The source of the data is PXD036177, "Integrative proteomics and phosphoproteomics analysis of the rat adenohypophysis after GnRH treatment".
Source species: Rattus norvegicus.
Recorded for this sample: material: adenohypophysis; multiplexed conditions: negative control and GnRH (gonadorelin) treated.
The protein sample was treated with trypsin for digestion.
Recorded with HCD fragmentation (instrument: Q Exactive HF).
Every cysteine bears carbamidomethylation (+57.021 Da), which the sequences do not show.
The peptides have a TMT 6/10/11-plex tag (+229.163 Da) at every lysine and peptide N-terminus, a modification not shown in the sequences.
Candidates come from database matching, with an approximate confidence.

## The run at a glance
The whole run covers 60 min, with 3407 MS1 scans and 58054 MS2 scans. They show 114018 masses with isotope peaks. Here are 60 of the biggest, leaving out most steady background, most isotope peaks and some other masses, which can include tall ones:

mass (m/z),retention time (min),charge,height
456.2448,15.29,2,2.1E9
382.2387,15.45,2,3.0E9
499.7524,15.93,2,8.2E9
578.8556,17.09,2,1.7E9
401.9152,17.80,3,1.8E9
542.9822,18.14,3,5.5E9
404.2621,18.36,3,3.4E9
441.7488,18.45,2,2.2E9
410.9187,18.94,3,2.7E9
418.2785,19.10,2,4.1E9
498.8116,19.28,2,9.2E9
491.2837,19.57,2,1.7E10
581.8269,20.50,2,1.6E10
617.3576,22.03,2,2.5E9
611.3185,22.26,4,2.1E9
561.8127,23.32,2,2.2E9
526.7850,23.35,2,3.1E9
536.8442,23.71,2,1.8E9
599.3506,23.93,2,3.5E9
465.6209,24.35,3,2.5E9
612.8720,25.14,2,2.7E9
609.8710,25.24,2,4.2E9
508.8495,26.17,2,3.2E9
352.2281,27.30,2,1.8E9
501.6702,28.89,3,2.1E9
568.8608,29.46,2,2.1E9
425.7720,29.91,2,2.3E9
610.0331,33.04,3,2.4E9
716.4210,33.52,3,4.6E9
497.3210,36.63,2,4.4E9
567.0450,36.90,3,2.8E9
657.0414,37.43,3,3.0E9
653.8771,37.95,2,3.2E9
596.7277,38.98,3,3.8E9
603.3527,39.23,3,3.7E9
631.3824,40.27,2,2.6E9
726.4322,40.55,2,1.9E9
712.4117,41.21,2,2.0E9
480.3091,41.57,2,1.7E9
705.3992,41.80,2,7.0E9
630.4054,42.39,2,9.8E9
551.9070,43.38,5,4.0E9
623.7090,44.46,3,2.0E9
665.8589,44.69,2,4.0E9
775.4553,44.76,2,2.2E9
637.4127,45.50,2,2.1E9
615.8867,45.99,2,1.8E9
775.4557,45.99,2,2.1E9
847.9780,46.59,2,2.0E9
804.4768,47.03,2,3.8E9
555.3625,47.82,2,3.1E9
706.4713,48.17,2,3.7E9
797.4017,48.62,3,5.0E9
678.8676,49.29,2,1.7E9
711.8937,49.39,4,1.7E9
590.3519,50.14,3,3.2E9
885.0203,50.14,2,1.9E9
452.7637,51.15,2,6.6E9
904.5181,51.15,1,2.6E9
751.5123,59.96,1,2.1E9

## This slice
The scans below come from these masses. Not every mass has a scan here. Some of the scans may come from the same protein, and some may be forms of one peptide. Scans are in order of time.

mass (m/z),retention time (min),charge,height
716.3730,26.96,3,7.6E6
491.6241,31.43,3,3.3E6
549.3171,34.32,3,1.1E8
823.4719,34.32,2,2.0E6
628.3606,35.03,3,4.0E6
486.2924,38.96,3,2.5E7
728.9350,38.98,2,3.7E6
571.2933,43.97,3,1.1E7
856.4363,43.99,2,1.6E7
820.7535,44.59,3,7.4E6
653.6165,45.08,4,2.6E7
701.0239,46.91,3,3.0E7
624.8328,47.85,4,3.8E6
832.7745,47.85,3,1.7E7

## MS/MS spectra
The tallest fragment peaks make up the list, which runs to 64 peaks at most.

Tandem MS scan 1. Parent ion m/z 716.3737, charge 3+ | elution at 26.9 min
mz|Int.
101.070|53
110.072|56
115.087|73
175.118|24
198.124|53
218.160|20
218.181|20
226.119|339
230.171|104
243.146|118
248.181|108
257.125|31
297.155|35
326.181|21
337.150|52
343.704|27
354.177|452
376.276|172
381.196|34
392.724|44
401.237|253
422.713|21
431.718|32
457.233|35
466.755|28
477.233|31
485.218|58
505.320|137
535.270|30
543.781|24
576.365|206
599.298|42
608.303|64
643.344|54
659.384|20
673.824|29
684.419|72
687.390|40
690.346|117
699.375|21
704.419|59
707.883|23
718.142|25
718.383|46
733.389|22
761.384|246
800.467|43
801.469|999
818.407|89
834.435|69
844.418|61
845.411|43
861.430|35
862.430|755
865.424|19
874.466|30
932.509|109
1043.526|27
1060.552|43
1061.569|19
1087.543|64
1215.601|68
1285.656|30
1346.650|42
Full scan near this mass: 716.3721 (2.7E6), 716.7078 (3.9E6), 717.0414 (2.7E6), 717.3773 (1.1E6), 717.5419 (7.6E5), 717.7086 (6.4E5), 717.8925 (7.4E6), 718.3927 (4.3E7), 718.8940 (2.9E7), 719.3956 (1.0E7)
Marked peaks: 376.28 (y(1)); 505.32 (y(2)); 704.42 (y(4)); 801.47 (y(5)); 401.24 (y(5)^2); 932.51 (y(6)); 466.76 (y(6)^2); 643.34 (y(9)^2); 477.23 (b(2)); 690.35 (b(4)); 761.38 (b(5)); 862.43 (b(6)); 1087.54 (b(8)); 1215.60 (b(9)); 1346.65 (b(10)); 687.39 (y(4)-17); 343.70 (y(4)-18^2); 392.72 (y(5)-17^2); 844.42 (b(6)-18); 845.41 (b(6)-17); 733.39 (a(5)); 834.44 (a(6)); 198.12 (internal PQ-28); 226.12 (internal PQ); 257.13 (internal QQ); 297.16 (internal PQA); 354.18 (internal PQQ); 485.22 (internal PQQM); 101.07 (immonium Q); 230.17 (whole tag)
Likeliest peptide: CSVNATPQQMPQAEK
How sure: 0.99
Other contenders: none
From: Presequence protease, mitochondrial (Pitrm1, A0A0G2K6D5)

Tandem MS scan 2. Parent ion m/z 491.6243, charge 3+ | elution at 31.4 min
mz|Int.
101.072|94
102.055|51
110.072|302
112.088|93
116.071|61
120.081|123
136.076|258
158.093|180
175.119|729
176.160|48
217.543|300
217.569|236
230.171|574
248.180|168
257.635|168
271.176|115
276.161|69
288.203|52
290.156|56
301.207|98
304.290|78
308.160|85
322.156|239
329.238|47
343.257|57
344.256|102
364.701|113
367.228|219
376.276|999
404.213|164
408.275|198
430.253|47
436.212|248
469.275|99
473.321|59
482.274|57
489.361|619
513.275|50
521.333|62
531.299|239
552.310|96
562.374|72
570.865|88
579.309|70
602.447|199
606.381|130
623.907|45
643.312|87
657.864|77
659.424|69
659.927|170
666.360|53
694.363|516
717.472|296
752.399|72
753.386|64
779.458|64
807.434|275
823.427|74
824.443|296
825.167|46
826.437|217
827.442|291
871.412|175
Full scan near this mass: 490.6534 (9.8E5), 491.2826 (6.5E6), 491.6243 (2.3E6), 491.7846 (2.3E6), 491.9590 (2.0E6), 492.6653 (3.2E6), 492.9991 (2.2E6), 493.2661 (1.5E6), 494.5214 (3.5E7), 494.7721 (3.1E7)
Marked peaks: 376.28 (y(1)); 489.36 (y(2)); 602.45 (y(3)); 717.47 (y(4)); 367.23 (b(1)); 257.64 (b(2)^2); 643.31 (b(3)); 322.16 (b(3)^2); 871.41 (b(5)); 436.21 (b(5)^2); 579.31 (b(3)-64); 102.06 (immonium E); 110.07 (immonium H); 230.17 (whole tag)
Likeliest peptide: HM[Oxidation]EIDIIK
How sure: 0.99
Other contenders: none
From: Similar to Vacuolar protein sorting 26 homolog (VPS26 protein homolog), isoform CRA_a (Vps26b, M0R4K2)

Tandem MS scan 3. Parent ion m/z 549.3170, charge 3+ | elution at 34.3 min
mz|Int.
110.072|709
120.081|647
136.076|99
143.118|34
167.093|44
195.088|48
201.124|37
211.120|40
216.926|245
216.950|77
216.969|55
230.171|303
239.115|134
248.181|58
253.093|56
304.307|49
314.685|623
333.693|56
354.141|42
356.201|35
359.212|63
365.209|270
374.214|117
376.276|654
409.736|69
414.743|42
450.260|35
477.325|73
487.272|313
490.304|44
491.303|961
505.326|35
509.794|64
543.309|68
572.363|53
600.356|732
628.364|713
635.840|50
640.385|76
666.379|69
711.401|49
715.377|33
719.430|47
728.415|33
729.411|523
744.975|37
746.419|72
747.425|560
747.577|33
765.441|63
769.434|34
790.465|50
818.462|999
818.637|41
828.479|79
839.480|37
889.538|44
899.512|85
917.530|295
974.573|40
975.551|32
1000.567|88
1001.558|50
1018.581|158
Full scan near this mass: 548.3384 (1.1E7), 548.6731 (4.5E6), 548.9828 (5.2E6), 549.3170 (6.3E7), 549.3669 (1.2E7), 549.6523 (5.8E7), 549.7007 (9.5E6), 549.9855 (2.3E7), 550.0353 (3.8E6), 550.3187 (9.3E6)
Marked peaks: 376.28 (y(1)); 491.30 (y(2)); 628.36 (y(3)); 314.69 (y(3)^2); 729.41 (y(4)); 365.21 (y(4)^2); 828.48 (y(5)); 414.74 (y(5)^2); 899.51 (y(6)); 450.26 (y(6)^2); 359.21 (b(1)); 487.27 (b(2)); 600.36 (b(3)); 747.43 (b(4)); 818.46 (b(5)); 917.53 (b(6)); 1018.58 (b(7)); 635.84 (b(9)^2); 711.40 (y(4)-18); 356.20 (y(4)-18^2); 1000.57 (b(7)-18); 1001.56 (b(7)-17); 572.36 (a(3)); 719.43 (a(4)); 790.47 (a(5)); 889.54 (a(6)); 543.31 (precursor-18^3); 201.12 (internal VT); 211.12 (internal TH-28); 239.12 (internal TH); 253.09 (internal HD); 354.14 (internal THD); 110.07 (immonium H); 120.08 (immonium F); 230.17 (whole tag)
Likeliest peptide: EQLFAVTHDK
How sure: 0.99
Other contenders: none
From: Presequence protease, mitochondrial (Pitrm1, A0A0G2K6D5)

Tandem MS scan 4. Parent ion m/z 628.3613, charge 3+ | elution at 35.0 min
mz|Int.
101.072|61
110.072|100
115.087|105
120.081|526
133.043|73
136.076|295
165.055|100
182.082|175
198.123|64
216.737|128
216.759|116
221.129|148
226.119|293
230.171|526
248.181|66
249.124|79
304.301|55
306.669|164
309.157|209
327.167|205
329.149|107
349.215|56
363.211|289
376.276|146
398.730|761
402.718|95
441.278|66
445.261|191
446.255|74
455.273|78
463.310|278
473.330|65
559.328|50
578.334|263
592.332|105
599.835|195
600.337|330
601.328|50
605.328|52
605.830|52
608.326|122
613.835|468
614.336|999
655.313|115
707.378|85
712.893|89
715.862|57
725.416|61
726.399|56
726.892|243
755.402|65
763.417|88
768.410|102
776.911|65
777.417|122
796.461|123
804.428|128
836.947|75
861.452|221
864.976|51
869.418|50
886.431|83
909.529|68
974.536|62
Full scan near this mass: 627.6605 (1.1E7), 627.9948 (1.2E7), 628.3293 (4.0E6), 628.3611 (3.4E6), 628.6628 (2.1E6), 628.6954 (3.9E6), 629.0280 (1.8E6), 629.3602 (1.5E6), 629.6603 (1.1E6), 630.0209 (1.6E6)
Marked peaks: 376.28 (y(1)); 463.31 (y(2)); 578.33 (y(3)); 707.38 (y(4)); 804.43 (y(5)); 402.72 (y(5)^2); 861.45 (y(6)); 974.54 (y(7)); 306.67 (b(4)^2); 725.42 (b(5)); 363.21 (b(5)^2); 398.73 (b(6)^2); 909.53 (b(7)); 455.27 (b(7)^2); 110.07 (immonium H); 230.17 (whole tag)
Likeliest peptide: STHGLAILGPEN[Deamidated]SK
How sure: 0.99
Other contenders: none
From: Presequence protease, mitochondrial (Pitrm1, A0A0G2K6D5)

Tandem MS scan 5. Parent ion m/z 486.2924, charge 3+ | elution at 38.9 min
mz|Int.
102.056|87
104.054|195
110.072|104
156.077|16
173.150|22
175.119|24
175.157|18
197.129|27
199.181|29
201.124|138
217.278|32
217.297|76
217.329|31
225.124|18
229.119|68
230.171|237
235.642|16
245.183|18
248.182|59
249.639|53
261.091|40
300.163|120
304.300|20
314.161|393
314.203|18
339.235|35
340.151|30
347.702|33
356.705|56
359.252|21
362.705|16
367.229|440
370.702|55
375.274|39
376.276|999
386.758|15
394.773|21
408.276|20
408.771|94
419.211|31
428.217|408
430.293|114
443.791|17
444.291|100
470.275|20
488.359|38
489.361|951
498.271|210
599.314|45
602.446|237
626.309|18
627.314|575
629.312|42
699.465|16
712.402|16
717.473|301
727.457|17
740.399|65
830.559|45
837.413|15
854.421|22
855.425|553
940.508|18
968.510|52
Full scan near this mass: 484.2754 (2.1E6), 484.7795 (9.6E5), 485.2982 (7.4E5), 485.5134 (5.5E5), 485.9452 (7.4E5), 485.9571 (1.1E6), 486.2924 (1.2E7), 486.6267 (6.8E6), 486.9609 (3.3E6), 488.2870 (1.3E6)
Compared with scan 2, this peptide measures about 16.00 Da lighter. Shared peaks include that scan's b(1), y(1), y(2), y(3) and y(4). Shifted by that mass, divided by the ion's charge: scan 2's b(2)^2 to 249.64, b(3) to 627.31, b(3)^2 to 314.16, b(5) to 855.43, b(5)^2 to 428.22.
Marked peaks: 376.28 (y(1)); 489.36 (y(2)); 245.18 (y(2)^2); 602.45 (y(3)); 717.47 (y(4)); 830.56 (y(5)); 367.23 (b(1)); 498.27 (b(2)); 249.64 (b(2)^2); 627.31 (b(3)); 314.16 (b(3)^2); 740.40 (b(4)); 370.70 (b(4)^2); 855.43 (b(5)); 428.22 (b(5)^2); 968.51 (b(6)); 359.25 (y(1)-17); 699.47 (y(4)-18); 837.41 (b(5)-18); 419.21 (b(5)-18^2); 339.24 (a(1)); 470.28 (a(2)); 599.31 (a(3)); 712.40 (a(4)); 940.51 (a(6)); 201.12 (internal ID-28); 229.12 (internal ID); 261.09 (internal ME); 102.06 (immonium E); 104.05 (immonium M); 110.07 (immonium H); 230.17 (whole tag)
Likeliest peptide: HMEIDIIK
How sure: 0.99
Other contenders: none
From: Similar to Vacuolar protein sorting 26 homolog (VPS26 protein homolog), isoform CRA_a (Vps26b, M0R4K2)

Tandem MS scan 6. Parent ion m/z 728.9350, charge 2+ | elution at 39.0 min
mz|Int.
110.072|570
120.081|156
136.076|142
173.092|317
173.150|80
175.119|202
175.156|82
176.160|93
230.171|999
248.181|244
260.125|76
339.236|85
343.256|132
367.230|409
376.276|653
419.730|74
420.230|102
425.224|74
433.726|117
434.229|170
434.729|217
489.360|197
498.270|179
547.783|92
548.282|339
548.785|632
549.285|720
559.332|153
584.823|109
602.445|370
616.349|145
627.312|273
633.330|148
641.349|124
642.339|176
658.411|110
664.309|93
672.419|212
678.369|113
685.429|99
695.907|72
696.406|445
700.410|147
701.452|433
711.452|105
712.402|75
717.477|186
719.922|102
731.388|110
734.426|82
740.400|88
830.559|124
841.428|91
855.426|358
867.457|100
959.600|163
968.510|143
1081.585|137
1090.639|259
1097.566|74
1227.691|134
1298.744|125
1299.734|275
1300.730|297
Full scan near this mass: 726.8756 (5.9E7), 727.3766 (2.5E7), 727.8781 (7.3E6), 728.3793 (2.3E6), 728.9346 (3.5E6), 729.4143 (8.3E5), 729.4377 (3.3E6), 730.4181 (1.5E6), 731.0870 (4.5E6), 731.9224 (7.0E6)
The same neutral mass as scan 5, in a different charge state and at about the same time. The peaks in common include scan 5's b(4), b(5), b(6), y(1), y(2), y(3), y(4) and y(5).
Marked peaks: 376.28 (y(1)); 489.36 (y(2)); 602.45 (y(3)); 717.48 (y(4)); 830.56 (y(5)); 959.60 (y(6)); 1090.64 (y(7)); 367.23 (b(1)); 498.27 (b(2)); 627.31 (b(3)); 740.40 (b(4)); 855.43 (b(5)); 968.51 (b(6)); 1081.59 (b(7)); 339.24 (a(1)); 712.40 (a(4)); 110.07 (immonium H); 230.17 (whole tag)
Likeliest peptide: HMEIDIIK
How sure: 0.99
Other contenders: none
From: Similar to Vacuolar protein sorting 26 homolog (VPS26 protein homolog), isoform CRA_a (Vps26b, M0R4K2)

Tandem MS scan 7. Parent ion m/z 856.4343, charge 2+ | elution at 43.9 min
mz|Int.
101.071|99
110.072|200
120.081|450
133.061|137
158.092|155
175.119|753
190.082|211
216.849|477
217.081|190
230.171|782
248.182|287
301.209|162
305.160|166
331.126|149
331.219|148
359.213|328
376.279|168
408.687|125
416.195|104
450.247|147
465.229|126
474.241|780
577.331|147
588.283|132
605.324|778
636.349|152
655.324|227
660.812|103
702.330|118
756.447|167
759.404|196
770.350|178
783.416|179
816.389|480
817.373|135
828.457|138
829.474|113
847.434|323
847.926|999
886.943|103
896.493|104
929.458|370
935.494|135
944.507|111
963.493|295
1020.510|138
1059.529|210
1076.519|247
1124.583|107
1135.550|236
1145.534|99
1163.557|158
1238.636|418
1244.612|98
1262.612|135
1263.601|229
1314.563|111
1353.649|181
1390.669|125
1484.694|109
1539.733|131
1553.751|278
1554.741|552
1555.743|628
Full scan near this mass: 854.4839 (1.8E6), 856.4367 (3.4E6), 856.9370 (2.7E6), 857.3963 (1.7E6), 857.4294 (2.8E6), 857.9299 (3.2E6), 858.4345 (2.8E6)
Marked peaks: 175.12 (y(1)); 450.25 (y(3)); 636.35 (y(5)); 783.42 (y(6)); 896.49 (y(7)); 1124.58 (y(9)); 1238.64 (y(10)); 1353.65 (y(11)); 359.21 (b(1)); 474.24 (b(2)); 588.28 (b(3)); 702.33 (b(4)); 929.46 (b(6)); 1076.52 (b(7)); 1163.56 (b(8)); 1262.61 (b(9)); 1390.67 (b(10)); 158.09 (y(1)-17); 305.16 (y(2)-17); 1145.53 (b(8)-18); 1244.61 (b(9)-18); 331.22 (a(1)); 847.43 (precursor-18^2); 847.93 (precursor-17^2); 101.07 (immonium Q); 120.08 (immonium F); 230.17 (whole tag)
Likeliest peptide: EDNNNLFSVQFR
How sure: 0.99
Other contenders: none
From: Presequence protease, mitochondrial (Pitrm1, A0A0G2K6D5)

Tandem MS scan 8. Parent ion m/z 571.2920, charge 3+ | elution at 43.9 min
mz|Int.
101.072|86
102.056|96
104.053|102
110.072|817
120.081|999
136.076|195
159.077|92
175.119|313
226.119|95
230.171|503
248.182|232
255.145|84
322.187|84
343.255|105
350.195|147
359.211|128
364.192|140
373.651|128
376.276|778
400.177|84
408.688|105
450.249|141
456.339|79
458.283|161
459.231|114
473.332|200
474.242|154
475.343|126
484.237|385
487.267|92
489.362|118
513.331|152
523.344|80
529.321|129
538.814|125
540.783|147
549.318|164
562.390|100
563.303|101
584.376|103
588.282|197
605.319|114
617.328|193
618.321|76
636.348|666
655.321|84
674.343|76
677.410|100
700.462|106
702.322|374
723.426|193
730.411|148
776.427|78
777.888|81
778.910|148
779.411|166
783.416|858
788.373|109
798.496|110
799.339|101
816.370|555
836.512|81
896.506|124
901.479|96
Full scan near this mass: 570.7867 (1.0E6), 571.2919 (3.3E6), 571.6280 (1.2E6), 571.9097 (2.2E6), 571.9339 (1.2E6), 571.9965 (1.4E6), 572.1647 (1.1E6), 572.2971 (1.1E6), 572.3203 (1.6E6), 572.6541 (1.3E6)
The same neutral mass as scan 7, at another charge and at about the same time. Recurring here: that scan's b(2), b(3), b(4), y(1), y(3), y(5), y(6) and y(7).
Marked peaks: 175.12 (y(1)); 322.19 (y(2)); 450.25 (y(3)); 549.32 (y(4)); 636.35 (y(5)); 783.42 (y(6)); 896.51 (y(7)); 359.21 (b(1)); 474.24 (b(2)); 588.28 (b(3)); 702.32 (b(4)); 816.37 (b(5)); 799.34 (b(5)-17); 788.37 (a(5)); 101.07 (immonium Q); 102.06 (immonium E); 120.08 (immonium F); 230.17 (whole tag)
Likeliest peptide: EDNNNLFSVQFR
How sure: 0.99
Other contenders: none
From: Presequence protease, mitochondrial (Pitrm1, A0A0G2K6D5)

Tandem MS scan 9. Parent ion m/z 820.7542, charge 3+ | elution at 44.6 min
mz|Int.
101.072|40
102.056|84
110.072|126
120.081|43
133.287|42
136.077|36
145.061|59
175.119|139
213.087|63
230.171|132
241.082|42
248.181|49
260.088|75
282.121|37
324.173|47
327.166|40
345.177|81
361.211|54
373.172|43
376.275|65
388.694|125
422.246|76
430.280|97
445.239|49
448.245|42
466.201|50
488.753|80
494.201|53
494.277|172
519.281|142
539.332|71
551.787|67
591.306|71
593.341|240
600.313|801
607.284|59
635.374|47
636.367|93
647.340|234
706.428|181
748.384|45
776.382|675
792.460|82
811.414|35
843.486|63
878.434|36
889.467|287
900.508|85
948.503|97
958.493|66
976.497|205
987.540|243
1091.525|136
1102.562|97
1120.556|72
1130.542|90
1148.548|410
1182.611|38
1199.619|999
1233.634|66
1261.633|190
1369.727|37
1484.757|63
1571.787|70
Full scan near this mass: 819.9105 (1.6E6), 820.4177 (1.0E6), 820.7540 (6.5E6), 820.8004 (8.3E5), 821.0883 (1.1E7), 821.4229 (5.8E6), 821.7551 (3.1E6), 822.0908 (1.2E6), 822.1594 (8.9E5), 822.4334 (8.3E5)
Marked peaks: 175.12 (y(1)); 430.28 (y(4)); 593.34 (y(5)); 706.43 (y(6)); 843.49 (y(7)); 422.25 (y(7)^2); 900.51 (y(8)); 987.54 (y(9)); 494.28 (y(9)^2); 1102.56 (y(10)); 551.79 (y(10)^2); 1199.62 (y(11)); 600.31 (y(11)^2); 1369.73 (y(13)); 1484.76 (y(14)); 1571.79 (y(15)); 361.21 (b(1)); 448.25 (b(2)); 519.28 (b(3)); 647.34 (b(4)); 776.38 (b(5)); 889.47 (b(6)); 976.50 (b(7)); 1091.53 (b(8)); 1148.55 (b(9)); 1261.63 (b(10)); 591.31 (y(11)-18^2); 958.49 (b(7)-18); 1130.54 (b(9)-18); 748.38 (a(5)); 948.50 (a(7)); 1120.56 (a(9)); 1233.63 (a(10)); 145.06 (internal SG); 213.09 (internal PD); 260.09 (internal SN[Deamidated]G); 282.12 (internal SGH); 373.17 (internal LSN[Deamidated]G); 494.20 (internal PDSGH); 607.28 (internal PDSGHL); 101.07 (immonium Q); 102.06 (immonium E); 110.07 (immonium H); 136.08 (immonium Y); 230.17 (whole tag)
Likeliest peptide: MSAQELSN[Deamidated]GIPDSGHLYAALR
How sure: 0.99
Other contenders: none
From: Presequence protease, mitochondrial (Pitrm1, A0A0G2K6D5)

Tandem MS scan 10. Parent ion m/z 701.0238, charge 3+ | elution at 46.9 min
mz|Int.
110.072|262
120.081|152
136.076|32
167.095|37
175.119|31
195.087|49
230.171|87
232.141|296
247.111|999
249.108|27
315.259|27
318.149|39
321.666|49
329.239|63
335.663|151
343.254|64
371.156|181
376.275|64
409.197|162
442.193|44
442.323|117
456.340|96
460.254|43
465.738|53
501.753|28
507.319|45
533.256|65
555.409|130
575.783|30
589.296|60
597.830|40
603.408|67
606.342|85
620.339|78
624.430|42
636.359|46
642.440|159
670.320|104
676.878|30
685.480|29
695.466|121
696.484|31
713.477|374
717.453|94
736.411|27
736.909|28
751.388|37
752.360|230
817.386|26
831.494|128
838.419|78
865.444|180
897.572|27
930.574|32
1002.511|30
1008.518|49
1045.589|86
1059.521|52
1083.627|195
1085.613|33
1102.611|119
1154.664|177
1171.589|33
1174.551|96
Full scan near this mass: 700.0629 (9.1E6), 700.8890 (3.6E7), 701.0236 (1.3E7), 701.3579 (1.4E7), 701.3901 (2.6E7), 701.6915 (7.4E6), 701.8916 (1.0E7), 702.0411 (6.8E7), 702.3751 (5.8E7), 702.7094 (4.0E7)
Marked peaks: 376.28 (y(1)); 507.32 (y(2)); 636.36 (y(3)); 751.39 (y(4)); 838.42 (y(5)); 1008.52 (y(7)); 1171.59 (y(8)); 533.26 (b(3)); 670.32 (b(4)); 335.66 (b(4)^2); 817.39 (b(5)); 409.20 (b(5)^2); 465.74 (b(6)^2); 575.78 (b(8)^2); 110.07 (immonium H); 120.08 (immonium F); 136.08 (immonium Y); 230.17 (whole tag)
Likeliest peptide: GMDHFLYGLSDEMK
How sure: 0.99
Other contenders: none
From: Presequence protease, mitochondrial (Pitrm1, A0A0G2K6D5)

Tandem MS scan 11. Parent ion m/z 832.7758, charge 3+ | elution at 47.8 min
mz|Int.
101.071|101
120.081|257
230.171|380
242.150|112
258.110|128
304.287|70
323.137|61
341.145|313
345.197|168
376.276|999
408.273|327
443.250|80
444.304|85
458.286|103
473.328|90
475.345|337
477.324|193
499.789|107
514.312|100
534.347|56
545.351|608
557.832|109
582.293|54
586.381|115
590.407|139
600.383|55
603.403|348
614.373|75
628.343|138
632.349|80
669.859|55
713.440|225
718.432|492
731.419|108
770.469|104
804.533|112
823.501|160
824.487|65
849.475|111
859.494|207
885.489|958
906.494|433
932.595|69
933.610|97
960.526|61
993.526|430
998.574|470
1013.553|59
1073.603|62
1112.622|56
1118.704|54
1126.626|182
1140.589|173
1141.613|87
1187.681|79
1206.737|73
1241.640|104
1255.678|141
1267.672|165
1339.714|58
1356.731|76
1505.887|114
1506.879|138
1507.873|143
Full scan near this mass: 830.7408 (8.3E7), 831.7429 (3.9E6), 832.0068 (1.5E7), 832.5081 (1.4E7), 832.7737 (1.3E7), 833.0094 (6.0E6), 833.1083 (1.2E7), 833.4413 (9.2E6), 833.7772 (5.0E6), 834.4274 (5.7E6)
Marked peaks: 376.28 (y(1)); 475.35 (y(2)); 603.40 (y(3)); 718.43 (y(4)); 849.48 (y(5)); 906.49 (y(6)); 993.53 (y(7)); 1140.59 (y(8)); 1241.64 (y(9)); 444.30 (b(2)); 545.35 (b(3)); 713.44 (b(5)); 770.47 (b(6)); 885.49 (b(7)); 998.57 (b(8)); 1126.63 (b(9)); 1255.68 (b(10)); 1356.73 (b(11)); 586.38 (y(3)-17); 242.15 (internal LQ); 258.11 (internal QE); 341.15 (internal PAGD); 582.29 (internal PAGDLQ); 101.07 (immonium Q); 120.08 (immonium F); 230.17 (whole tag)
Likeliest peptide: TLTPAGDLQETFSGMDQVK
How sure: 0.99
Other contenders: none
From: Presequence protease, mitochondrial (Pitrm1, A0A0G2K6D5)
Likely interfering peptide: DLSSVQTLLTK, 2+, precursor 832.01. Ions: 477.32 (y(2)); 590.41 (y(3)); 632.35 (b(4)); 731.42 (b(5)); 932.60 (y(6)); 960.53 (b(7)); 1073.60 (b(8)); 1118.70 (y(8))

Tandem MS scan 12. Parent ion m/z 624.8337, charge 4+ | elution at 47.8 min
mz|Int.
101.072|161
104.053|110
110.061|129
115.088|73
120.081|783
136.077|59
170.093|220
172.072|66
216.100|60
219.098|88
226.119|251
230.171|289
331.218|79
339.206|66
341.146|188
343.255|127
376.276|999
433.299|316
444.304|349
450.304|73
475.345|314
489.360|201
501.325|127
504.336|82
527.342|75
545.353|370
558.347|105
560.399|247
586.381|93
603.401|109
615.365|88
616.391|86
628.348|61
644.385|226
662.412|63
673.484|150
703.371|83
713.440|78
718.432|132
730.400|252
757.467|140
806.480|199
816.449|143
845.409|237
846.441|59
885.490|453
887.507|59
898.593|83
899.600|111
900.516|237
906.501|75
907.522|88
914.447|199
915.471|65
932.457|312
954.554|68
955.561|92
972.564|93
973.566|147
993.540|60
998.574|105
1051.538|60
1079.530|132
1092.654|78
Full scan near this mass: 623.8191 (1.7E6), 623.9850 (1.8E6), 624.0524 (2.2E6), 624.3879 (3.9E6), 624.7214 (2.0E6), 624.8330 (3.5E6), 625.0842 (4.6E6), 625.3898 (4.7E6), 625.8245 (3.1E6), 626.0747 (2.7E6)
Same neutral mass as scan 11, in a different charge state and at about the same time. The peaks in common include scan 11's b(5), b(7), b(8), y(1), y(2), y(3), y(4) and y(6).
Marked peaks: 376.28 (y(1)); 475.35 (y(2)); 603.40 (y(3)); 718.43 (y(4)); 906.50 (y(6)); 331.22 (b(1)); 444.30 (b(2)); 545.35 (b(3)); 713.44 (b(5)); 885.49 (b(7)); 998.57 (b(8)); 586.38 (y(3)-17); 527.34 (b(3)-18); 226.12 (internal PAG); 341.15 (internal PAGD); 101.07 (immonium Q); 104.05 (immonium M); 120.08 (immonium F); 230.17 (whole tag)
Likeliest peptide: TLTPAGDLQETFSGMDQVK
How sure: 0.99
Other contenders: none
From: Presequence protease, mitochondrial (Pitrm1, A0A0G2K6D5)

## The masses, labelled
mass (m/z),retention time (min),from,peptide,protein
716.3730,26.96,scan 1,CSVNATPQQMPQAEK,Pitrm1
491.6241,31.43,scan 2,HM[Oxidation]EIDIIK,Vps26b
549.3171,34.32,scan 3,EQLFAVTHDK,Pitrm1
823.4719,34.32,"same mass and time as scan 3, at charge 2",EQLFAVTHDK,Pitrm1
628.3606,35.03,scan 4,STHGLAILGPEN[Deamidated]SK,Pitrm1
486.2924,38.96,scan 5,HMEIDIIK,Vps26b
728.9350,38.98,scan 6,HMEIDIIK,Vps26b
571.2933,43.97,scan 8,EDNNNLFSVQFR,Pitrm1
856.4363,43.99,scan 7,EDNNNLFSVQFR,Pitrm1
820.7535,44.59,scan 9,MSAQELSN[Deamidated]GIPDSGHLYAALR,Pitrm1
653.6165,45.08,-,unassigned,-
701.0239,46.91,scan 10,GMDHFLYGLSDEMK,Pitrm1
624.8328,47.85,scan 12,TLTPAGDLQETFSGMDQVK,Pitrm1
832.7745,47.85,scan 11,TLTPAGDLQETFSGMDQVK,Pitrm1

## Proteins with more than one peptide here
- Scans 1, 3, 4, 7, 8, 9, 10, 11 and 12: 7 peptides of Presequence protease, mitochondrial (Pitrm1, A0A0G2K6D5). These scans cover residues 81-92, 704-724, 728-746, 779-793, 971-984, 989-998 and 1012-1025 of its 1035 residues.